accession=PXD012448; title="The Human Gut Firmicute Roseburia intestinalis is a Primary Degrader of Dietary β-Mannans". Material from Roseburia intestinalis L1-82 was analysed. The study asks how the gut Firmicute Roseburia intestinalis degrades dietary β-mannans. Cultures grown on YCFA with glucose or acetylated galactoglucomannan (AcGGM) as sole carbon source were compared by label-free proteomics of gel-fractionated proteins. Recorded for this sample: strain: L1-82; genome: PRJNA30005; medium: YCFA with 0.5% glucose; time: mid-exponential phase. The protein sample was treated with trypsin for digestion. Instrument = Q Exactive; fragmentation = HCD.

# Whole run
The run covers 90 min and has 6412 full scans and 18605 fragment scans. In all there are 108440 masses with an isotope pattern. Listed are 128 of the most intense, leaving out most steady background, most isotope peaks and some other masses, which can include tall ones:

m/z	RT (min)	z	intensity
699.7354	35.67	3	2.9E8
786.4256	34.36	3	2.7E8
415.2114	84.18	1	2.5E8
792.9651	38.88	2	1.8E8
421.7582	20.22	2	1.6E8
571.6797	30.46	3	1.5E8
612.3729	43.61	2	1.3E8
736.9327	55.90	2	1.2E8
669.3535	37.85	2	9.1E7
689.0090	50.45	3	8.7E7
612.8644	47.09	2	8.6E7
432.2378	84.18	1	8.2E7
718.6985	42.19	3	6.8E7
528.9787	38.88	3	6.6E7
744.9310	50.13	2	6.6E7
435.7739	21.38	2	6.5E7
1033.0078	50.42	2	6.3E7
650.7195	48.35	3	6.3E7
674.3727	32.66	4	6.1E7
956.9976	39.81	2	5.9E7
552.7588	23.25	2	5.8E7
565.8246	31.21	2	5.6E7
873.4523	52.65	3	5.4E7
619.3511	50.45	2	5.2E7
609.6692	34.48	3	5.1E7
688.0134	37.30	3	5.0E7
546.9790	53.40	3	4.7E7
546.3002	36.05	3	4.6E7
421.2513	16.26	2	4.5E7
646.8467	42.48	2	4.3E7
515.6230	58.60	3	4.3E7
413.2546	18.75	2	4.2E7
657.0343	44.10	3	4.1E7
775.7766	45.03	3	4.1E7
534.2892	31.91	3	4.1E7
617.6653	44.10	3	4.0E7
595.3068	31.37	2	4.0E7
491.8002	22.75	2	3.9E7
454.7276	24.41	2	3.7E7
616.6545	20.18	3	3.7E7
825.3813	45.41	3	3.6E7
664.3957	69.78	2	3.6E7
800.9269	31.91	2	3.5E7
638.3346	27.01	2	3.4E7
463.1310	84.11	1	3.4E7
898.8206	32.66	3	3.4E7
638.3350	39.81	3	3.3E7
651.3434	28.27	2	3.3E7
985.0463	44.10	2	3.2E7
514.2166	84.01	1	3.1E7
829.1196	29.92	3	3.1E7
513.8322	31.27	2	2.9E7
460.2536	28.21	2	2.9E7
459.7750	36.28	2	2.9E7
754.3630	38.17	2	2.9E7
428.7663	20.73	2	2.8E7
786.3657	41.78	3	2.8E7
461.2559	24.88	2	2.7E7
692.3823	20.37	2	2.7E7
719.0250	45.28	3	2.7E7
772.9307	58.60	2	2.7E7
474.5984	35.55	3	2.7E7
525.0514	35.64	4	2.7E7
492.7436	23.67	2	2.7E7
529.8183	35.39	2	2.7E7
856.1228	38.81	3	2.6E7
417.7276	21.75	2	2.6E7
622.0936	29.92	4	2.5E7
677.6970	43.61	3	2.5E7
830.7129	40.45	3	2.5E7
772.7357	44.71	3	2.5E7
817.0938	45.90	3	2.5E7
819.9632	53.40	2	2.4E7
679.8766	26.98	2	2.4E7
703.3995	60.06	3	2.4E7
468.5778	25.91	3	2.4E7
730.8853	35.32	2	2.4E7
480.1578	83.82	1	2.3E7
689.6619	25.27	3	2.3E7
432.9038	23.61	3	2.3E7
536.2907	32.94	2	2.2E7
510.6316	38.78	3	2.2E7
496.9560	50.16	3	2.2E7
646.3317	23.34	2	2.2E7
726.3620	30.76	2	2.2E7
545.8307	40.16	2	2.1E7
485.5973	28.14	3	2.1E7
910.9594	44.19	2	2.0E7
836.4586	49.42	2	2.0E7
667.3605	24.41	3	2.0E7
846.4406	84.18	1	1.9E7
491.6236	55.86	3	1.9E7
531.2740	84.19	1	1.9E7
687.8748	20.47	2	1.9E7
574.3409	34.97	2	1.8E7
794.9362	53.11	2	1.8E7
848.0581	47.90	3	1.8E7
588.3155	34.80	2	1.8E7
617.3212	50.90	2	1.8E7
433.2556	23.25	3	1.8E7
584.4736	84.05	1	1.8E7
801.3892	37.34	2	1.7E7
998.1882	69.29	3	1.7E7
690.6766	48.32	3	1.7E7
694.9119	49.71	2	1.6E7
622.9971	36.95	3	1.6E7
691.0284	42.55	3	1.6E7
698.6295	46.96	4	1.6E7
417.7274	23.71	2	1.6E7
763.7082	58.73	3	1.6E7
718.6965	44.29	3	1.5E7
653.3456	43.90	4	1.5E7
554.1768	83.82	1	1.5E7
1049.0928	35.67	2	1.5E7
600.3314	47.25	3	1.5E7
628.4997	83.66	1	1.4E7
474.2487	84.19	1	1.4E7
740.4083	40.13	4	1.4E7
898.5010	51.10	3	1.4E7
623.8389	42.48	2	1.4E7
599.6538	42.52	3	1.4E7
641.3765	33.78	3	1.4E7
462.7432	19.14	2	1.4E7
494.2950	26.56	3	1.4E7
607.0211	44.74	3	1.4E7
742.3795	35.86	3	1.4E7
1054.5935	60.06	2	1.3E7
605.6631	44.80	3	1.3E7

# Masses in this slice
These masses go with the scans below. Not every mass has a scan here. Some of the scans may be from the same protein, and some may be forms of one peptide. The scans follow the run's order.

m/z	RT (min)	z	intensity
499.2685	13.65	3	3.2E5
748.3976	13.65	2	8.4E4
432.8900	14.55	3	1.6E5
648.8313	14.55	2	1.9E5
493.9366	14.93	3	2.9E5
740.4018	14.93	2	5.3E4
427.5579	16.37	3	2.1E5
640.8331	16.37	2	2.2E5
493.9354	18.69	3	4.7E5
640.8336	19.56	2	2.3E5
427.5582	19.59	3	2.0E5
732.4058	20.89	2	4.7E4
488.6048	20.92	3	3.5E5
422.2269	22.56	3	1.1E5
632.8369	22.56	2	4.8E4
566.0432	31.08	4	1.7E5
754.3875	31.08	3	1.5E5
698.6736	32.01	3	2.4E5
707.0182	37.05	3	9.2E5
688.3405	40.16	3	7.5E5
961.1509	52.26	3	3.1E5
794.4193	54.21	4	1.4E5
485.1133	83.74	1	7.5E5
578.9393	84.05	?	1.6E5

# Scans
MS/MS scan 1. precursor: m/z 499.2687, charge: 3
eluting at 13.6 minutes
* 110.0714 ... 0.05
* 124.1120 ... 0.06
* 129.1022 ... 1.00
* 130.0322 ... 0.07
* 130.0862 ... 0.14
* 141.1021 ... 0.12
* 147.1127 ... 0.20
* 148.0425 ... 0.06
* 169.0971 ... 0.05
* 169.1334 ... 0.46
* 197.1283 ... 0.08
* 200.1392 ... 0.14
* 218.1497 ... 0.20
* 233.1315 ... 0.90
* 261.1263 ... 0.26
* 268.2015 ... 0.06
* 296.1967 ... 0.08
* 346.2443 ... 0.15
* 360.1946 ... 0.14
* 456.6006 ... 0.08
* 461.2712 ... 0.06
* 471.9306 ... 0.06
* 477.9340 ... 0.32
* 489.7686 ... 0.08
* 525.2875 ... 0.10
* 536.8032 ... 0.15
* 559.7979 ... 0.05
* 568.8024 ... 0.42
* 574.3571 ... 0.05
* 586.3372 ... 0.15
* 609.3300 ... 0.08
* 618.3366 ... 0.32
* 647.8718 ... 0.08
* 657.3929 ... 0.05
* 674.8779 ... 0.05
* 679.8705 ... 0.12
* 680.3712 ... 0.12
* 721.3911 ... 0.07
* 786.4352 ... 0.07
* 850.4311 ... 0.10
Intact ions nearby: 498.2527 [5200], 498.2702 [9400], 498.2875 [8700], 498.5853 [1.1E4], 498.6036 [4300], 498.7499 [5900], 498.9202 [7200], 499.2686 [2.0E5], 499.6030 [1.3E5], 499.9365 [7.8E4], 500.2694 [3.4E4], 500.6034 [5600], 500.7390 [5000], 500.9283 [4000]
Possible sequences:
1. M[Oxidation]LVSAKEM[Oxidation]LDKAK - 99%
Source protein: Fructose-1,6-bisphosphate aldolase, class II (fba, C7G5D8)
Labelled peaks:
ion	m/z
y1-H2O	129.10
a2	233.13
y10++	568.80
y11++	618.34
precursor-CH4SO+++	477.93
b2	261.13
y1	147.11
y2	218.15
y11-CH4SO++	586.34
y10-CH4SO++	536.80
y3	346.24
b3	360.19
y1-NH3	130.09
y2-H2O	200.14
y7	850.43
y9++	525.29
y8++	489.77
b2-CH4SO	197.13
b3-CH4SO	296.20
y11-H2O++	609.33
y6	721.39
y7-CH4SO	786.44
y4	461.27
y12++	674.88
y6-CH4SO	657.39
y10-H2O++	559.80
y5	574.36

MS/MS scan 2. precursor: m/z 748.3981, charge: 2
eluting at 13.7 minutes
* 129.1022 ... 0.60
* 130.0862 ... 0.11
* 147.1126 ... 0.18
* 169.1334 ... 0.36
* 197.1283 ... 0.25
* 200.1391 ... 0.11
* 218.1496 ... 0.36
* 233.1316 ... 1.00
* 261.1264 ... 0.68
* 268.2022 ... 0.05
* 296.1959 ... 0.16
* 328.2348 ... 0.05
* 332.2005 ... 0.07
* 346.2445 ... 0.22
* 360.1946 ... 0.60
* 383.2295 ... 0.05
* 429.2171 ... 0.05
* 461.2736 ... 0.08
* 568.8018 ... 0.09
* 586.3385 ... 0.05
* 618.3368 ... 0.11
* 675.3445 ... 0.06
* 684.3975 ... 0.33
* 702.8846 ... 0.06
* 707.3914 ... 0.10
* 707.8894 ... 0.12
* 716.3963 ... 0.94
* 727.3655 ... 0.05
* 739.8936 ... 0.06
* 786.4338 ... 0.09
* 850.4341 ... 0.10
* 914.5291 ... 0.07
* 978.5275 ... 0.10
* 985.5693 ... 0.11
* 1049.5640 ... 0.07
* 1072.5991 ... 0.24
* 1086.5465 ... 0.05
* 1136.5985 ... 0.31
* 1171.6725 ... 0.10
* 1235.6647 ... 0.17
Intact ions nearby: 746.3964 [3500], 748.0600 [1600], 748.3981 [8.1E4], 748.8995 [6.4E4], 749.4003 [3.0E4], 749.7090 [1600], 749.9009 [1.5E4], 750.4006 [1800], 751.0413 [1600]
The same neutral mass as scan 1, in a different charge state and at about the same time. Recurring here: scan 1's b3, y1, y2, y3, y4, y7, y10++ and y11++.
Possible sequences:
1. M[Oxidation]LVSAKEM[Oxidation]LDKAK - 99%
Source protein: Fructose-1,6-bisphosphate aldolase, class II (fba, C7G5D8)
Labelled peaks:
ion	m/z
a2	233.13
precursor-CH4SO++	716.40
b2	261.13
b3	360.19
y1-H2O	129.10
y2	218.15
y10	1136.60
b2-CH4SO	197.13
y10-CH4SO	1072.60
y3	346.24
y1	147.11
y11	1235.66
b3-CH4SO	296.20
y1-NH3	130.09
y2-H2O	200.14
y11++	618.34
y9-CH4SO	985.57
y7	850.43
y8	978.53
y11-CH4SO	1171.67
y7-CH4SO	786.43
y10++	568.80
y4	461.27
y9	1049.56
y8-CH4SO	914.53
a3	332.20
b12++	675.34
b4-H2O	429.22
y11-CH4SO++	586.34
b10-CH4SO	1086.55
b4-CH4SO	383.23
y3-H2O	328.23

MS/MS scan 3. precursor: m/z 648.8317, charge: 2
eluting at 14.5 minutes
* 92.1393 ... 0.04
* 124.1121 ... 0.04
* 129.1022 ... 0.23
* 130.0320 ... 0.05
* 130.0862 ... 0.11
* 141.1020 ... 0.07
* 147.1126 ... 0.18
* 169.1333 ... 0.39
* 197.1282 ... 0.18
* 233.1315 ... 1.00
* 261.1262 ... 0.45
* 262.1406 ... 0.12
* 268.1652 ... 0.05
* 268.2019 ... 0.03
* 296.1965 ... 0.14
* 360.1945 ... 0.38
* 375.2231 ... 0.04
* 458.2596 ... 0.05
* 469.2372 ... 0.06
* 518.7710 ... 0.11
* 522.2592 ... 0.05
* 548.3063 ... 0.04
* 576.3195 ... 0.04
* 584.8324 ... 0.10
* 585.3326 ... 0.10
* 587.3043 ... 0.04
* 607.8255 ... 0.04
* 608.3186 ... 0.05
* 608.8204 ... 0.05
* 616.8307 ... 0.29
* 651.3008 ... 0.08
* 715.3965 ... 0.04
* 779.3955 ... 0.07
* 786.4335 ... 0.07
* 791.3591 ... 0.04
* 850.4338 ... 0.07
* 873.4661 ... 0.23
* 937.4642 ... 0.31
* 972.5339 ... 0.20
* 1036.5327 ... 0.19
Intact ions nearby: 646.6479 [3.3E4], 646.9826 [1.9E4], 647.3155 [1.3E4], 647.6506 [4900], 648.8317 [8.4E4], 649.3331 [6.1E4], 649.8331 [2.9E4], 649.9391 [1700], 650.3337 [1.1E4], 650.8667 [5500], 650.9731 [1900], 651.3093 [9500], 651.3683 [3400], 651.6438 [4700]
Compared with scan 2, the neutral mass is about 199.13 Da lighter. Recurring here: scan 2's b2, b3 and y1. Shifted by that mass: that scan's y4 to 262.14 (y2 here), y7 to 651.30 (y5 here), y8 to 779.40 (y6 here), y9 to 850.43 (y7 here), y10 to 937.46 (y8 here).
Possible sequences:
1. M[Oxidation]LVSAKEM[Oxidation]LDK - 99%
Source protein: Fructose-1,6-bisphosphate aldolase, class II (fba, C7G5D8)
Labelled peaks:
ion	m/z
a2	233.13
b2	261.13
b3	360.19
y8	937.46
precursor-CH4SO++	616.83
y1-H2O	129.10
y8-CH4SO	873.47
y9-CH4SO	972.53
y9	1036.53
y1	147.11
b2-CH4SO	197.13
b3-CH4SO	296.20
y2	262.14
y9++	518.77
y1-NH3	130.09
y5	651.30
y6	779.40
y7	850.43
y7-CH4SO	786.43
y8++	469.24
y4	522.26
y4-CH4SO	458.26
y3	375.22
y5-CH4SO	587.30
y6-CH4SO	715.40

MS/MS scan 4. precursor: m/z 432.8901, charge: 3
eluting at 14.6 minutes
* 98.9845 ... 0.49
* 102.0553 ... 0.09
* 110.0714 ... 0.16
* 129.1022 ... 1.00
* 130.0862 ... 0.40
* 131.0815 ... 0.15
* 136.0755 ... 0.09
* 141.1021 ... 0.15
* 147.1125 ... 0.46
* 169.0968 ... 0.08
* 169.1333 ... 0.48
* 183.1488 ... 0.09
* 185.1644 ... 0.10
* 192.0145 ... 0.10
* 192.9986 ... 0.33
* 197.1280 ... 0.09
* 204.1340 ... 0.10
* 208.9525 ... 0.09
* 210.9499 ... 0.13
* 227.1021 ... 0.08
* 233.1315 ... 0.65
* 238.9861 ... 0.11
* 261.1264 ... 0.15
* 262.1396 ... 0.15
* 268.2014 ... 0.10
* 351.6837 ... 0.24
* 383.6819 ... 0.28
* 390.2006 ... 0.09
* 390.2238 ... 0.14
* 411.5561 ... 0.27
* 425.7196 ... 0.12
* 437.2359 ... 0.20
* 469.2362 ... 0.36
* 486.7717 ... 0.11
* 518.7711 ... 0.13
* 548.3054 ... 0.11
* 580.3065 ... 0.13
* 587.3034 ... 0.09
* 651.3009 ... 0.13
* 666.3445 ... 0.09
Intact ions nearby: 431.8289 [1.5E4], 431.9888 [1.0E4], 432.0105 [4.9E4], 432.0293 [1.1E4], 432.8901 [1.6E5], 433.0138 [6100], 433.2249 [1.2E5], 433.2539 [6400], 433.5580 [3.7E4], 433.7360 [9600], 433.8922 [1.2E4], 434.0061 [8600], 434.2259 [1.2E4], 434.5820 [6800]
Same neutral mass as scan 3, in a different charge state and at about the same time. Shared peaks include that scan's b2, y1, y2, y5, y8++ and y9++.
Possible sequences:
1. M[Oxidation]LVSAKEM[Oxidation]LDK - 99%
Source protein: Fructose-1,6-bisphosphate aldolase, class II (fba, C7G5D8)
Labelled peaks:
ion	m/z
y1-H2O	129.10
a2	233.13
y1	147.11
y1-NH3	130.09
y8++	469.24
precursor-CH4SO+++	411.56
y8-CH4SO++	437.24
y2	262.14
b2	261.13
y5	651.30
y9++	518.77
y7++	425.72
y9-CH4SO++	486.77
y5-CH4SO	587.30
E immonium	102.06
b2-CH4SO	197.13
y6++	390.20

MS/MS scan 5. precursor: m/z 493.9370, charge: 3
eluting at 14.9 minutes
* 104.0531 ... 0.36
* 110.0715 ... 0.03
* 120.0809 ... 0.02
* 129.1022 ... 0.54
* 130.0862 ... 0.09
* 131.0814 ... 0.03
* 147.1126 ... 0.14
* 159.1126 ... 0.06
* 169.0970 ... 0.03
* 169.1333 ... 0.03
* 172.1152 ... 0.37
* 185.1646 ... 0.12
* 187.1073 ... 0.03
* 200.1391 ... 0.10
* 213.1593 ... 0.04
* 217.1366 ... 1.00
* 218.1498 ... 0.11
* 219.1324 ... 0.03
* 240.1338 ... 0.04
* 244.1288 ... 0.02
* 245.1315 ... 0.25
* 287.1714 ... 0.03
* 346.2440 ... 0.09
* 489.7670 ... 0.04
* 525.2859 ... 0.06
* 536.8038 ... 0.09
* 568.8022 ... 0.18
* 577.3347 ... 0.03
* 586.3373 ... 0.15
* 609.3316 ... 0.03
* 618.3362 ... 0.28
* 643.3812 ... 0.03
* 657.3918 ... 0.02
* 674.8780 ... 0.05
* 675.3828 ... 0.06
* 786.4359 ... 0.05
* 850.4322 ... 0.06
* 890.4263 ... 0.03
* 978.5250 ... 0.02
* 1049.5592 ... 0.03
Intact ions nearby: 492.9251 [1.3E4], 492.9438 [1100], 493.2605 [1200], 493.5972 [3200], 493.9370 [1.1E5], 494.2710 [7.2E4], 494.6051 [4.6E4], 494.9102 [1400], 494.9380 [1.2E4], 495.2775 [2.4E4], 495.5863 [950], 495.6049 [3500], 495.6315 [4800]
Against scan 2, this peptide measures about 15.99 Da lighter. Recurring here: scan 2's y1, y2, y3, y7, y8, y9, y10++ and y11++. Moved by the same mass: scan 2's b2 to 245.13.
Possible sequences:
1. MLVSAKEM[Oxidation]LDKAK - 99%
Source protein: Fructose-1,6-bisphosphate aldolase, class II (fba, C7G5D8)
Labelled peaks:
ion	m/z
a2	217.14
y1-H2O	129.10
M immonium	104.05
y11++	618.34
b2	245.13
y10++	568.80
y11-CH4SO++	586.34
y1	147.11
LV-CO internal	185.16
y2	218.15
y2-H2O	200.14
y3	346.24
y1-NH3	130.09
y10-CH4SO++	536.80
y9++	525.29
y12++ 13C	675.38
VS-CO internal	159.11
y7	850.43
y12++	674.88
y7-CH4SO	786.44
y8++	489.77
LV internal	213.16
y11-H2O++	609.33
VS internal	187.11
SAK internal	287.17
VS-H2O internal	169.10
y9	1049.56
y8	978.53
DK internal	244.13
y6-CH4SO	657.39

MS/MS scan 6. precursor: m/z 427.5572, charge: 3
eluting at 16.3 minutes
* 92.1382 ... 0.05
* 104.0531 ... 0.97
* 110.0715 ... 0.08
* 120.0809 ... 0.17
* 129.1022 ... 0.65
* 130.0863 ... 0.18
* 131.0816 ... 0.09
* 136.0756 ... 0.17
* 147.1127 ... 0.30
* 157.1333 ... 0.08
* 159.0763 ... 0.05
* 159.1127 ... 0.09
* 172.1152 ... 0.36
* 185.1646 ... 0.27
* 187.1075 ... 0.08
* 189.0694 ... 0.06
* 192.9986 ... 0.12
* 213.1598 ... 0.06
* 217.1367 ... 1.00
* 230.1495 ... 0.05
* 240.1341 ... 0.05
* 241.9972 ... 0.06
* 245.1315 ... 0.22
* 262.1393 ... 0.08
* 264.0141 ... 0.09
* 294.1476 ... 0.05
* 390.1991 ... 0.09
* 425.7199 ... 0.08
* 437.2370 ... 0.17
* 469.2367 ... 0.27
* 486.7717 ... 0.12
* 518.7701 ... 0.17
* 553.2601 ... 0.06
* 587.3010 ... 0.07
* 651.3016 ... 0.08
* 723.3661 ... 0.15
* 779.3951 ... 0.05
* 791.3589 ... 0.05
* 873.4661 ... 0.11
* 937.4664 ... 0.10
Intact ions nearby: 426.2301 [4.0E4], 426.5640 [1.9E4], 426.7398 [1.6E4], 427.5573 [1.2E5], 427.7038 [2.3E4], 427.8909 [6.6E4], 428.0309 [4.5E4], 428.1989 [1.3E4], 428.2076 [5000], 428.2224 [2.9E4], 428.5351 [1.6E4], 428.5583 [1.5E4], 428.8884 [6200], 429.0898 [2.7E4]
Relative to scan 4, the neutral mass is about 16.00 Da lighter. Recurring here: that scan's y1, y2, y5, y6++, y7++, y8++ and y9++. Moved by the same mass: that scan's b2 to 245.13.
Possible sequences:
1. MLVSAKEM[Oxidation]LDK - 99%
Source protein: Fructose-1,6-bisphosphate aldolase, class II (fba, C7G5D8)
Labelled peaks:
ion	m/z
a2	217.14
M immonium	104.05
y1-H2O	129.10
y1	147.11
LV-CO internal	185.16
y8++	469.24
b2	245.13
y1-NH3	130.09
y9++	518.77
y8-CH4SO++	437.24
y9-CH4SO++	486.77
y8-CH4SO	873.47
y8	937.47
SA-CO internal	131.08
y6++	390.20
VS-CO internal	159.11
VS internal	187.11
y2	262.14
y5	651.30
y7++	425.72
y5-CH4SO	587.30
LV internal	213.16
y6	779.40
SA internal	159.08

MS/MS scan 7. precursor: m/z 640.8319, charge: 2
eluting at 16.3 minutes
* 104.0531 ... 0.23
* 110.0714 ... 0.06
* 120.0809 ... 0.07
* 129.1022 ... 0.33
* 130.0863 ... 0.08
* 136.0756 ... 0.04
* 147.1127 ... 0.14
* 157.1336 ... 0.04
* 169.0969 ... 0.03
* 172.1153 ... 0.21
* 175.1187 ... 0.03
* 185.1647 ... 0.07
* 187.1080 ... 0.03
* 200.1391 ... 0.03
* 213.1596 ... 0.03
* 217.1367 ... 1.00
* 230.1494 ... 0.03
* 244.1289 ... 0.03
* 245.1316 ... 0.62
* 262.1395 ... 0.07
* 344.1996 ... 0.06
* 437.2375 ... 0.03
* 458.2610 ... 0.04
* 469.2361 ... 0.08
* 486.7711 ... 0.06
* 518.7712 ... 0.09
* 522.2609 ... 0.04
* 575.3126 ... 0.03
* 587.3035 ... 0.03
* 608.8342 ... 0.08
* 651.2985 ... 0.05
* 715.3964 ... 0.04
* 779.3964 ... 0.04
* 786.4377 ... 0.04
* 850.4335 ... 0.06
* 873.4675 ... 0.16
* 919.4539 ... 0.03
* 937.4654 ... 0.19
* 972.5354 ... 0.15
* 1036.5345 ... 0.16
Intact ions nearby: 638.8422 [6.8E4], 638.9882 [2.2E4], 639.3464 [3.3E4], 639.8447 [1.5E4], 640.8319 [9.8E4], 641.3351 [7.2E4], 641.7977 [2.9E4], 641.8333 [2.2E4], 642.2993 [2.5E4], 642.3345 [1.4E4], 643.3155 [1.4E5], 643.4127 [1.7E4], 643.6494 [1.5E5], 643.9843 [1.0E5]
The same neutral mass as scan 6, at another charge and at about the same time. The peaks in common include that scan's b2, y1, y2, y5, y6, y8, y8++ and y9++.
Possible sequences:
1. MLVSAKEM[Oxidation]LDK - 99%
Source protein: Fructose-1,6-bisphosphate aldolase, class II (fba, C7G5D8)
Labelled peaks:
ion	m/z
a2	217.14
b2	245.13
y1-H2O	129.10
M immonium	104.05
y8	937.47
y9	1036.53
y8-CH4SO	873.47
y9-CH4SO	972.54
y1	147.11
y9++	518.77
y8++	469.24
y1-NH3	130.09
precursor-CH4SO++	608.83
y2	262.14
LV-CO internal	185.16
b3	344.20
y9-CH4SO++	486.77
y7	850.43
y5	651.30
y6-CH4SO	715.40
y7-CH4SO	786.44
y4-CH4SO	458.26
y6	779.40
y4	522.26
VS internal	187.11
y8-CH4SO++	437.24
LV internal	213.16
y10++	575.31
VS-H2O internal	169.10
y5-CH4SO	587.30
y2-H2O	244.13
AK internal	200.14
y8-H2O	919.45

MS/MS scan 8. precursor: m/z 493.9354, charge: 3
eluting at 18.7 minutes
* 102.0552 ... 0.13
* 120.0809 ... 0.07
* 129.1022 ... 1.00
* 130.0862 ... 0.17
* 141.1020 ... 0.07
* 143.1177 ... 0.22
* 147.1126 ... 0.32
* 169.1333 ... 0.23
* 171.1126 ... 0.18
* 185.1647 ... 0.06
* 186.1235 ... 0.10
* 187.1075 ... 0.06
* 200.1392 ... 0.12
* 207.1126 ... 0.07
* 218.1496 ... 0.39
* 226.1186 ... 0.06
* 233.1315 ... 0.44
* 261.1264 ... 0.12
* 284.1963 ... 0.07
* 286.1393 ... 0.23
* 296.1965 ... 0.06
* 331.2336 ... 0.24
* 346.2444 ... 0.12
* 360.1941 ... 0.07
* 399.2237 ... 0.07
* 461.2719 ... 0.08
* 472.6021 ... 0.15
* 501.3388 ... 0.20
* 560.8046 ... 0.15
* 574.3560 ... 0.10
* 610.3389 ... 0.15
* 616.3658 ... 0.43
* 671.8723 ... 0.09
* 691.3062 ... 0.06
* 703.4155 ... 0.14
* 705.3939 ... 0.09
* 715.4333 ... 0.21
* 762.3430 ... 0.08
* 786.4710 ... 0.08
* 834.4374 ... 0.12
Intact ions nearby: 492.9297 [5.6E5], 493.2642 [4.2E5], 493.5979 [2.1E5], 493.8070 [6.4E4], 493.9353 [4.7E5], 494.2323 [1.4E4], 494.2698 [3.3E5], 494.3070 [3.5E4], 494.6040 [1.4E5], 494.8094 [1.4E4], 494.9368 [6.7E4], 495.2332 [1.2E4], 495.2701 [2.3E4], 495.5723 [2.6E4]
The same precursor as scan 5, but 4 min later. A modification may sit on another residue here, which would move the fragments between the two sites. Shared peaks include that scan's y1, y2 and y3.
Possible sequences:
1. M[Oxidation]LVSAKEMLDKAK - 99%
Source protein: Fructose-1,6-bisphosphate aldolase, class II (fba, C7G5D8)
Labelled peaks:
ion	m/z
y1-H2O	129.10
a2	233.13
y2	218.15
y1	147.11
y1-NH3	130.09
y10++	560.80
y11++	610.34
precursor-CH4SO+++	472.60
E immonium	102.06
b2	261.13
y7	834.44
y3	346.24
y2-H2O	200.14
y5	574.36
y6	705.39
y4	461.27
b3	360.19
b3-CH4SO	296.20
Probably mixed in: GKM[Oxidation]TQEAVDGILAK (3+), giving b2 186.12, y3 331.23, y5 501.34, y6 616.37, b6 691.31, y7 715.43, b7 762.34, y8 786.47

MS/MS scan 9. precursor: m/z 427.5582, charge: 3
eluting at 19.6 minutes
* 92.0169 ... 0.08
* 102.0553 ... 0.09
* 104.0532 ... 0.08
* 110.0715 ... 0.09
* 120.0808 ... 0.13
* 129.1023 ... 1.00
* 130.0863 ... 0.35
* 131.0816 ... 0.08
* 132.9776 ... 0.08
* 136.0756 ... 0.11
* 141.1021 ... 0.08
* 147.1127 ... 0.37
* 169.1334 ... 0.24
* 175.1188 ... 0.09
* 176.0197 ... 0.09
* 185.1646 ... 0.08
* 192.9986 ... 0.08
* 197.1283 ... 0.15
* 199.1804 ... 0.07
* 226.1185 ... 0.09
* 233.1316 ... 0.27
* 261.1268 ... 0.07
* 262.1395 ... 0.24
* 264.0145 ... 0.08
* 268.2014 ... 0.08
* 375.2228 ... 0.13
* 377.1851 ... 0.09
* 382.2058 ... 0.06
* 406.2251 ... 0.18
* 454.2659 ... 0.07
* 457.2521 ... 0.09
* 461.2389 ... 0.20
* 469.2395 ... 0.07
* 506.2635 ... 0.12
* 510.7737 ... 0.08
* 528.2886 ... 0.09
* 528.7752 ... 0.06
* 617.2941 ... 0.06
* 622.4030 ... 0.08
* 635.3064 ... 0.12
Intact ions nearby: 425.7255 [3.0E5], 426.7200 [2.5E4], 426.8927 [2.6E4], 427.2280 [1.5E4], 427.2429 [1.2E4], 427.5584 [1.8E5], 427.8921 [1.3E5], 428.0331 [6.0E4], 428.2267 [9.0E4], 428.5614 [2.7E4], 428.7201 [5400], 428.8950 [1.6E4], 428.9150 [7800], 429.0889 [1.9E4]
Against scan 4, the neutral mass is about 16.00 Da lighter. The peaks in common include scan 4's b2, y1 and y2. Moved by the same mass, divided by the ion's charge: that scan's y5 to 635.31, y6++ to 382.21, y8++ to 461.24, y9++ to 510.77.
Possible sequences:
1. M[Oxidation]LVSAKEMLDK - 99%
Source protein: Fructose-1,6-bisphosphate aldolase, class II (fba, C7G5D8)
Labelled peaks:
ion	m/z
y1-H2O	129.10
y1	147.11
y1-NH3	130.09
a2	233.13
y2	262.14
y8++	461.24
precursor-CH4SO+++	406.23
b2-CH4SO	197.13
y3	375.22
y5	635.31
y4	506.26
E immonium	102.06
y9++	510.77
M immonium	104.05
b2	261.13
b5-CH4SO	454.27
y6++	382.21
y5-H2O	617.29

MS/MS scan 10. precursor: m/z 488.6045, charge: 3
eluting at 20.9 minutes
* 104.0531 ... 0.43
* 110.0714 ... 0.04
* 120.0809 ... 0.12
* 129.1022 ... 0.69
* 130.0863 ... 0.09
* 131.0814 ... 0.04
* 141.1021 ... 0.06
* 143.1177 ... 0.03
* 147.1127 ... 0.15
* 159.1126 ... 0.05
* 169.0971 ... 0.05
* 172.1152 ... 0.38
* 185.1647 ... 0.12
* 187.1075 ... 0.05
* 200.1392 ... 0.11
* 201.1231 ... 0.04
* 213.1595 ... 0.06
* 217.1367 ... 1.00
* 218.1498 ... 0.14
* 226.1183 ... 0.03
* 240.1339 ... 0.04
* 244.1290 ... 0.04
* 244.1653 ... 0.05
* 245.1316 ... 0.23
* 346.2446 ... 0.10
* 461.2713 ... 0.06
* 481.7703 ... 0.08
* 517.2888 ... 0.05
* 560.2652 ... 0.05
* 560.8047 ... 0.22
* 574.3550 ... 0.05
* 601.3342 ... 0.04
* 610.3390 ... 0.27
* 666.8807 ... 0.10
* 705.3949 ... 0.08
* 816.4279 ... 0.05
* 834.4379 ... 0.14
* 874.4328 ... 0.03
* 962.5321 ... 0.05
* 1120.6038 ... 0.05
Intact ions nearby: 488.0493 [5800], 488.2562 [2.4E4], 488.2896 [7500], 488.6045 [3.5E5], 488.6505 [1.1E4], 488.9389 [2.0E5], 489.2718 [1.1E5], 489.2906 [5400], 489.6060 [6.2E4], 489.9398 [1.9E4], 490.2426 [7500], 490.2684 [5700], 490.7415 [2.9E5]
Against scan 8, the neutral mass is about 15.99 Da lighter. The peaks in common include scan 8's y2, y3, y4, y5, y6, y7, y10++ and y11++. Shifted by that mass: scan 8's b2 to 245.13.
Possible sequences:
1. MLVSAKEMLDKAK - 99%
Source protein: Fructose-1,6-bisphosphate aldolase, class II (fba, C7G5D8)
Labelled peaks:
ion	m/z
a2	217.14
y1-H2O	129.10
M immonium	104.05
y11++	610.34
b2	245.13
y10++	560.80
y1	147.11
y7	834.44
y2	218.15
LV-CO internal	185.16
y2-H2O	200.14
y12++	666.88
y3	346.24
y1-NH3	130.09
y6	705.39
y8++	481.77
LV internal	213.16
y4	461.27
y8	962.53
y9++	517.29
y5	574.36
VS-H2O internal	169.10
y10	1120.60
VS-CO internal	159.11
VS internal	187.11
y7-H2O	816.43
DK internal	244.13
y2-NH3	201.12
y11-H2O++	601.33

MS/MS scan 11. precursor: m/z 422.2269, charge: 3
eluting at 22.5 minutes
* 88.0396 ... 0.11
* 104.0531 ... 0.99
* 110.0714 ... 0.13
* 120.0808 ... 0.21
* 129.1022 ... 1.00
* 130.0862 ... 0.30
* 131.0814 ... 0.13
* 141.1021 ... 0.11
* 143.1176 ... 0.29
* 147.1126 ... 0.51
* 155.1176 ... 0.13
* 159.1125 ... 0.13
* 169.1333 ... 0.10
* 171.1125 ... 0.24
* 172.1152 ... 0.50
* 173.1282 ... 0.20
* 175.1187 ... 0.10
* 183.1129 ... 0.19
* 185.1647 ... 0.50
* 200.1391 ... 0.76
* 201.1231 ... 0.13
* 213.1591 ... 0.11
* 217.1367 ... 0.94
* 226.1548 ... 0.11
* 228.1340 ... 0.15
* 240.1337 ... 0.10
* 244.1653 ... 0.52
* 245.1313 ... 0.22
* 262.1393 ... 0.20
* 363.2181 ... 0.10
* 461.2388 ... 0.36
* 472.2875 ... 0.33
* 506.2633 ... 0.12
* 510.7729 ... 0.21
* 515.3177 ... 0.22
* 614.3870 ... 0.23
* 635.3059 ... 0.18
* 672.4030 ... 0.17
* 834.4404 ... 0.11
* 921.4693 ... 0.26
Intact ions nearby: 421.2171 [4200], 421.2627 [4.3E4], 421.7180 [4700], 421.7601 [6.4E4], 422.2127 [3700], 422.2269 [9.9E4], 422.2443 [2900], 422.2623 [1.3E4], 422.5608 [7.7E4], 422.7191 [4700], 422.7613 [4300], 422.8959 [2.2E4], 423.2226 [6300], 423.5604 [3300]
Relative to scan 7, this peptide measures about 15.99 Da lighter. Recurring here: that scan's b2, y1 and y2. Moved by the same mass, divided by the ion's charge: that scan's y4 to 506.26, y5 to 635.31, y7 to 834.44, y8 to 921.47, y8++ to 461.24.
Possible sequences:
1. MLVSAKEMLDK - 99%
Source protein: Fructose-1,6-bisphosphate aldolase, class II (fba, C7G5D8)
Labelled peaks:
ion	m/z
y1-H2O	129.10
M immonium	104.05
a2	217.14
y1	147.11
y8++	461.24
y1-NH3	130.09
y8	921.47
b2	245.13
y9++	510.77
y2	262.14
y5	635.31
y4	506.26
y7	834.44
D immonium	88.04

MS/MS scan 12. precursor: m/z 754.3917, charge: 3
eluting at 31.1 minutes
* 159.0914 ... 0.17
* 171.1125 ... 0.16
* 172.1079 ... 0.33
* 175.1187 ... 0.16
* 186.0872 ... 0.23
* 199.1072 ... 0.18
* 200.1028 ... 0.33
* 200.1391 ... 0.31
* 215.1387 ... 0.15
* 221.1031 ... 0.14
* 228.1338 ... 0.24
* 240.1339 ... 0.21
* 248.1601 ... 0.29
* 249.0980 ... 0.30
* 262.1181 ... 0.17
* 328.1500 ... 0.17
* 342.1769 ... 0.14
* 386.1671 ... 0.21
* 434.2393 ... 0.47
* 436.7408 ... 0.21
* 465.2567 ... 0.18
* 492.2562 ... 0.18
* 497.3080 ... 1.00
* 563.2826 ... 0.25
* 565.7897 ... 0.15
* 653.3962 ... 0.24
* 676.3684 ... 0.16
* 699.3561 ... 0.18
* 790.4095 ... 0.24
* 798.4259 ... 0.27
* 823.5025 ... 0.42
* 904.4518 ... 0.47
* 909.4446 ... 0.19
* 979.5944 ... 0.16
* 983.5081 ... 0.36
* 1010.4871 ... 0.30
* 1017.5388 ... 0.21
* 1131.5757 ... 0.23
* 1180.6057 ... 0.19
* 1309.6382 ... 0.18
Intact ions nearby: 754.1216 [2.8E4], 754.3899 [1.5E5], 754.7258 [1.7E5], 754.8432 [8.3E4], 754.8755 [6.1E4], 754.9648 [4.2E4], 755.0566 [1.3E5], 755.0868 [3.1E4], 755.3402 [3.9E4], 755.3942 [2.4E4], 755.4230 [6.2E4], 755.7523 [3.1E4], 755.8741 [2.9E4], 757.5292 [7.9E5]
Possible sequences:
1. AKAGHYAVGQFNINNLEWTK - 99%
Source protein: Fructose-1,6-bisphosphate aldolase, class II (fba, C7G5D8)
Labelled peaks:
ion	m/z
y7	904.45
y3	434.24
b10	983.51
b2	200.14
y2	248.16
b8	798.43
y4	563.28
NI internal	228.13
y6	790.41
y9	1131.58
GQ internal	186.09
y8	1017.54
b5	465.26
b10++	492.26
b7	699.36
W immonium	159.09
FN internal	262.12
AV internal	171.11
y5	676.37
b11++	565.79
NIN internal	342.18
Probably mixed in: LAQEGISKDDVQGVGIGVPGPVK (3+), giving y5 497.31, y7 653.40, y9 823.50, y11 979.59

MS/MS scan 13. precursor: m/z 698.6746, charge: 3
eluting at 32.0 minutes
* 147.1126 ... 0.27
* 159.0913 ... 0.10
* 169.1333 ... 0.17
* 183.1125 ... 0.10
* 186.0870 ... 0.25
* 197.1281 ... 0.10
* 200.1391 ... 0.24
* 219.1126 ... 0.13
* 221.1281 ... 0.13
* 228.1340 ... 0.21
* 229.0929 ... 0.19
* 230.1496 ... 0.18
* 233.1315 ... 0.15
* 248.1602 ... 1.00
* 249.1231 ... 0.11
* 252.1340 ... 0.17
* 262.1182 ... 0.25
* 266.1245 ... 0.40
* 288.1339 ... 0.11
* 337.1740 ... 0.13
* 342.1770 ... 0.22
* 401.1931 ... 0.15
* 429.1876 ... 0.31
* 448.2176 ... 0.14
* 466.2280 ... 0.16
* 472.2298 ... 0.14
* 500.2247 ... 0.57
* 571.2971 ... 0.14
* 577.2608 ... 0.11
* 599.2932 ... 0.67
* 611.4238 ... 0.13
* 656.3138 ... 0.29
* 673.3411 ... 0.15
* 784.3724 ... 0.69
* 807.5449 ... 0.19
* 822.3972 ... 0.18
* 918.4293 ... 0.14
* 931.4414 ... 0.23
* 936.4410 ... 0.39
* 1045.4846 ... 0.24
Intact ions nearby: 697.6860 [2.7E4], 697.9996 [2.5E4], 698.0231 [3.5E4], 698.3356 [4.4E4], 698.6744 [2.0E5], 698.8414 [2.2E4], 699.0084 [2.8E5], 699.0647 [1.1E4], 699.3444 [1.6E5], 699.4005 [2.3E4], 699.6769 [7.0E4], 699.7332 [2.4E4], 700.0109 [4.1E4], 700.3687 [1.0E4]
Possible sequences:
1. AGHYAVGQFNINNLEW[Dioxidation]TK - 90%
Source protein: Fructose-1,6-bisphosphate aldolase, class II (fba, C7G5D8)
Labelled peaks:
ion	m/z
y2	248.16
b8	784.37
b6	599.29
b5	500.22
b3	266.12
y7	936.44
b4	429.19
b7	656.31
y1	147.11
GQ internal	186.09
FN internal	262.12
NI-CO internal	200.14
b10	1045.48
b9	931.44
NIN internal	342.18
NI internal	228.13
NN internal	229.09
y6	822.40
y2-H2O	230.15
y3	466.23
a4	401.19
y3-H2O	448.22
a5	472.23
a6	571.30
y7-H2O	918.43
y4-H2O	577.26
W immonium	159.09

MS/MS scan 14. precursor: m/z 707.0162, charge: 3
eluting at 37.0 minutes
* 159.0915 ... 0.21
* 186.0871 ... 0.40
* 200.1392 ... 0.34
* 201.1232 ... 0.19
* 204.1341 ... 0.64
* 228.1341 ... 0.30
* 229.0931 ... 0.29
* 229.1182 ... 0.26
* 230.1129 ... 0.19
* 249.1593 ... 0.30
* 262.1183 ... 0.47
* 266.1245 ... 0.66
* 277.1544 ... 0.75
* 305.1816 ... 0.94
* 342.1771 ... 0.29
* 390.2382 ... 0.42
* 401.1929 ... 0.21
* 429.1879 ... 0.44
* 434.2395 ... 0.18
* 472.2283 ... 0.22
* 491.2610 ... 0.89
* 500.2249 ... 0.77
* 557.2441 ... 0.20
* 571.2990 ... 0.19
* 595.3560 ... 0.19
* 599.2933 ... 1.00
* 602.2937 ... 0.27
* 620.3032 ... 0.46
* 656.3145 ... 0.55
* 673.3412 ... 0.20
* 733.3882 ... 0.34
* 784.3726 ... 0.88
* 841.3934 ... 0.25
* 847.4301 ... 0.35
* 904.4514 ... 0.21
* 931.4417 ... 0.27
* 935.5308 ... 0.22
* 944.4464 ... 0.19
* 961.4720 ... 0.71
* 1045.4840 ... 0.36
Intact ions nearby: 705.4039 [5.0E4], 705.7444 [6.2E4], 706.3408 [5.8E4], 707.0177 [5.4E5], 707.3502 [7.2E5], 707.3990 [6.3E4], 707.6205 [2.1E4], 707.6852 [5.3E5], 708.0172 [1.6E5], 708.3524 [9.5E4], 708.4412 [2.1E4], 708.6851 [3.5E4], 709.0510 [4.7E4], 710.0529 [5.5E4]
Possible sequences: unknown

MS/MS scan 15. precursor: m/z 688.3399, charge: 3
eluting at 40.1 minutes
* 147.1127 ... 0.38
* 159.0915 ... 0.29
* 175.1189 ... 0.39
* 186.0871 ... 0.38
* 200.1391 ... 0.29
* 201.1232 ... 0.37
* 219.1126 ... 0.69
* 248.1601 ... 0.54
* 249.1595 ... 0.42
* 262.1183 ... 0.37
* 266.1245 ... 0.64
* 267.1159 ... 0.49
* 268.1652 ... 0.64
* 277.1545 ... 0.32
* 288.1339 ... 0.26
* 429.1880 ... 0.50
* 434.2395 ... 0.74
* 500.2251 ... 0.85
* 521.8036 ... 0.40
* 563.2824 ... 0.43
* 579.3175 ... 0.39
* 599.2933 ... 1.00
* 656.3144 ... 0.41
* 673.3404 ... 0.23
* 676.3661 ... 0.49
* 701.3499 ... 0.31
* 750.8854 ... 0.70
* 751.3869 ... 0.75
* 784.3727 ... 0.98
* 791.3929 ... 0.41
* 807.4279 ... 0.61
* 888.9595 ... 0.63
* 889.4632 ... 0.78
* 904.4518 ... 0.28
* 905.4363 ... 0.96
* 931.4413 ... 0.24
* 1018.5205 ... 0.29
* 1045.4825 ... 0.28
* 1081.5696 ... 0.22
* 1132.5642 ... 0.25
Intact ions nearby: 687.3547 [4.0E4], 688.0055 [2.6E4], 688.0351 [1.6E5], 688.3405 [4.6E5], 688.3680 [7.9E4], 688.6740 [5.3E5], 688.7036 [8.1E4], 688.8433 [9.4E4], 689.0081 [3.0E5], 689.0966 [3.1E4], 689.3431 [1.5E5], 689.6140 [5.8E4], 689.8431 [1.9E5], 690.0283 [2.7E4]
Compared with scan 13, this peptide measures about 31.00 Da lighter. Shared peaks include that scan's b5, b6, b7, b8, b9, b10, y1 and y2. Shifted by that mass: scan 13's y6 to 791.39, y7 to 905.44.
Possible sequences:
1. AGHYAVGQFNINN[Deamidated]LEWTK - 95%
Source protein: Fructose-1,6-bisphosphate aldolase, class II (fba, C7G5D8)
Labelled peaks:
ion	m/z
b6	599.29
b8	784.37
y7	905.44
b5	500.23
y3	434.24
b3	266.12
y2	248.16
b4	429.19
y5	676.37
y4	563.28
b7	656.31
y6	791.39
y1	147.11
GQ internal	186.09
FN internal	262.12
W immonium	159.09
y8	1018.52
b10	1045.48
WT internal	288.13
y9	1132.56
b9	931.44

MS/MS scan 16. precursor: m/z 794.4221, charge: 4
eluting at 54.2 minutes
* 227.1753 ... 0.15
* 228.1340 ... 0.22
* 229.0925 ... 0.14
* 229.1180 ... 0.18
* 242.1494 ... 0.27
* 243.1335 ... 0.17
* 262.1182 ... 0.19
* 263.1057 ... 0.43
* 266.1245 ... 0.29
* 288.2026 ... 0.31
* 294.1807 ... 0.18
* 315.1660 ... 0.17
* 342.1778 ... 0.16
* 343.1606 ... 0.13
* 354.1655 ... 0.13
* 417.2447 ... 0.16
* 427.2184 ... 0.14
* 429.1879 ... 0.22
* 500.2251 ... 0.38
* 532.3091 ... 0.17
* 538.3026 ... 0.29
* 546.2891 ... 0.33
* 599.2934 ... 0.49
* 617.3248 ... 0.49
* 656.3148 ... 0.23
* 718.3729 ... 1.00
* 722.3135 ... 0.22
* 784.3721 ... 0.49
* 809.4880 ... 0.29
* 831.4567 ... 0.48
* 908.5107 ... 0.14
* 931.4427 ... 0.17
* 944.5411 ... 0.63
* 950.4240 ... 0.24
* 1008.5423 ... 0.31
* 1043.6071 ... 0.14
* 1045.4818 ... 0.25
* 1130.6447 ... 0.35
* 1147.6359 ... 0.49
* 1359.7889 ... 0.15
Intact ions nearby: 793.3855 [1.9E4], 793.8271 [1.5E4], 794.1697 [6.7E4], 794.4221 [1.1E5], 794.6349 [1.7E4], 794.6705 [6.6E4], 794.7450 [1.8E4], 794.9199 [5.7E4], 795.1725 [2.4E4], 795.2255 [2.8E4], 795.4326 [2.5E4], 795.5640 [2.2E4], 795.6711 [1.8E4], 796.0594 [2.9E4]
Possible sequences:
1. AGHYAVGQFNINNLEWTKSVLLTAEELR picked at isotope +1 - 98%
Source protein: Fructose-1,6-bisphosphate aldolase, class II (fba, C7G5D8)
Labelled peaks:
ion	m/z
y6	718.37
y8	944.54
b6	599.29
b8	784.37
y5	617.32
y7	831.46
b5	500.23
y10	1130.64
y4	546.29
y17++	1008.54
y2	288.20
b3	266.12
b10	1045.48
b7	656.31
NI internal	228.13
b4	429.19
FN internal	262.12
LE internal	243.13
b9	931.44
NIN internal	342.18
y3	417.24
LL internal	227.18
y12	1359.79
NN internal	229.09
y9	1043.61

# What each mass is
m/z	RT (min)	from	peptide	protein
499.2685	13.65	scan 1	M[Oxidation]LVSAKEM[Oxidation]LDKAK	fba
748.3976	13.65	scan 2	M[Oxidation]LVSAKEM[Oxidation]LDKAK	fba
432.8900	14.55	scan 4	M[Oxidation]LVSAKEM[Oxidation]LDK	fba
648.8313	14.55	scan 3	M[Oxidation]LVSAKEM[Oxidation]LDK	fba
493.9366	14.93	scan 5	MLVSAKEM[Oxidation]LDKAK	fba
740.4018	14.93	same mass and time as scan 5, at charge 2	MLVSAKEM[Oxidation]LDKAK	fba
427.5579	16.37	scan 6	MLVSAKEM[Oxidation]LDK	fba
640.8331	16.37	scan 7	MLVSAKEM[Oxidation]LDK	fba
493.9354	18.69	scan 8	M[Oxidation]LVSAKEMLDKAK	fba
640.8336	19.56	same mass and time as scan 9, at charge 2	M[Oxidation]LVSAKEMLDK	fba
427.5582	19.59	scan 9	M[Oxidation]LVSAKEMLDK	fba
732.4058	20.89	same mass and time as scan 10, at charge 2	MLVSAKEMLDKAK	fba
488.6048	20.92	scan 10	MLVSAKEMLDKAK	fba
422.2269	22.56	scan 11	MLVSAKEMLDK	fba
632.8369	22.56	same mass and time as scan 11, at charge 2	MLVSAKEMLDK	fba
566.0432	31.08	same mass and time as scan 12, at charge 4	AKAGHYAVGQFNINNLEWTK	fba
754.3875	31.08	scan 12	AKAGHYAVGQFNINNLEWTK	fba
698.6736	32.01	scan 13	AGHYAVGQFNINNLEW[Dioxidation]TK	fba
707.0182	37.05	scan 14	unlabelled	-
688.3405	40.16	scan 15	AGHYAVGQFNINN[Deamidated]LEWTK	fba
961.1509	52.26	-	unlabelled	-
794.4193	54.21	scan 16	AGHYAVGQFNINNLEWTKSVLLTAEELR picked at isotope +1	fba
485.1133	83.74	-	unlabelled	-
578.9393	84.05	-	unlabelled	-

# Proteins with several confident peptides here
- Scans 1, 2, 3, 4, 5, 6, 7, 8, 9, 10, 11, 12, 13, 15 and 16: 5 peptides of Fructose-1,6-bisphosphate aldolase, class II (fba, C7G5D8). These scans cover residues 1-41 of its 288 residues.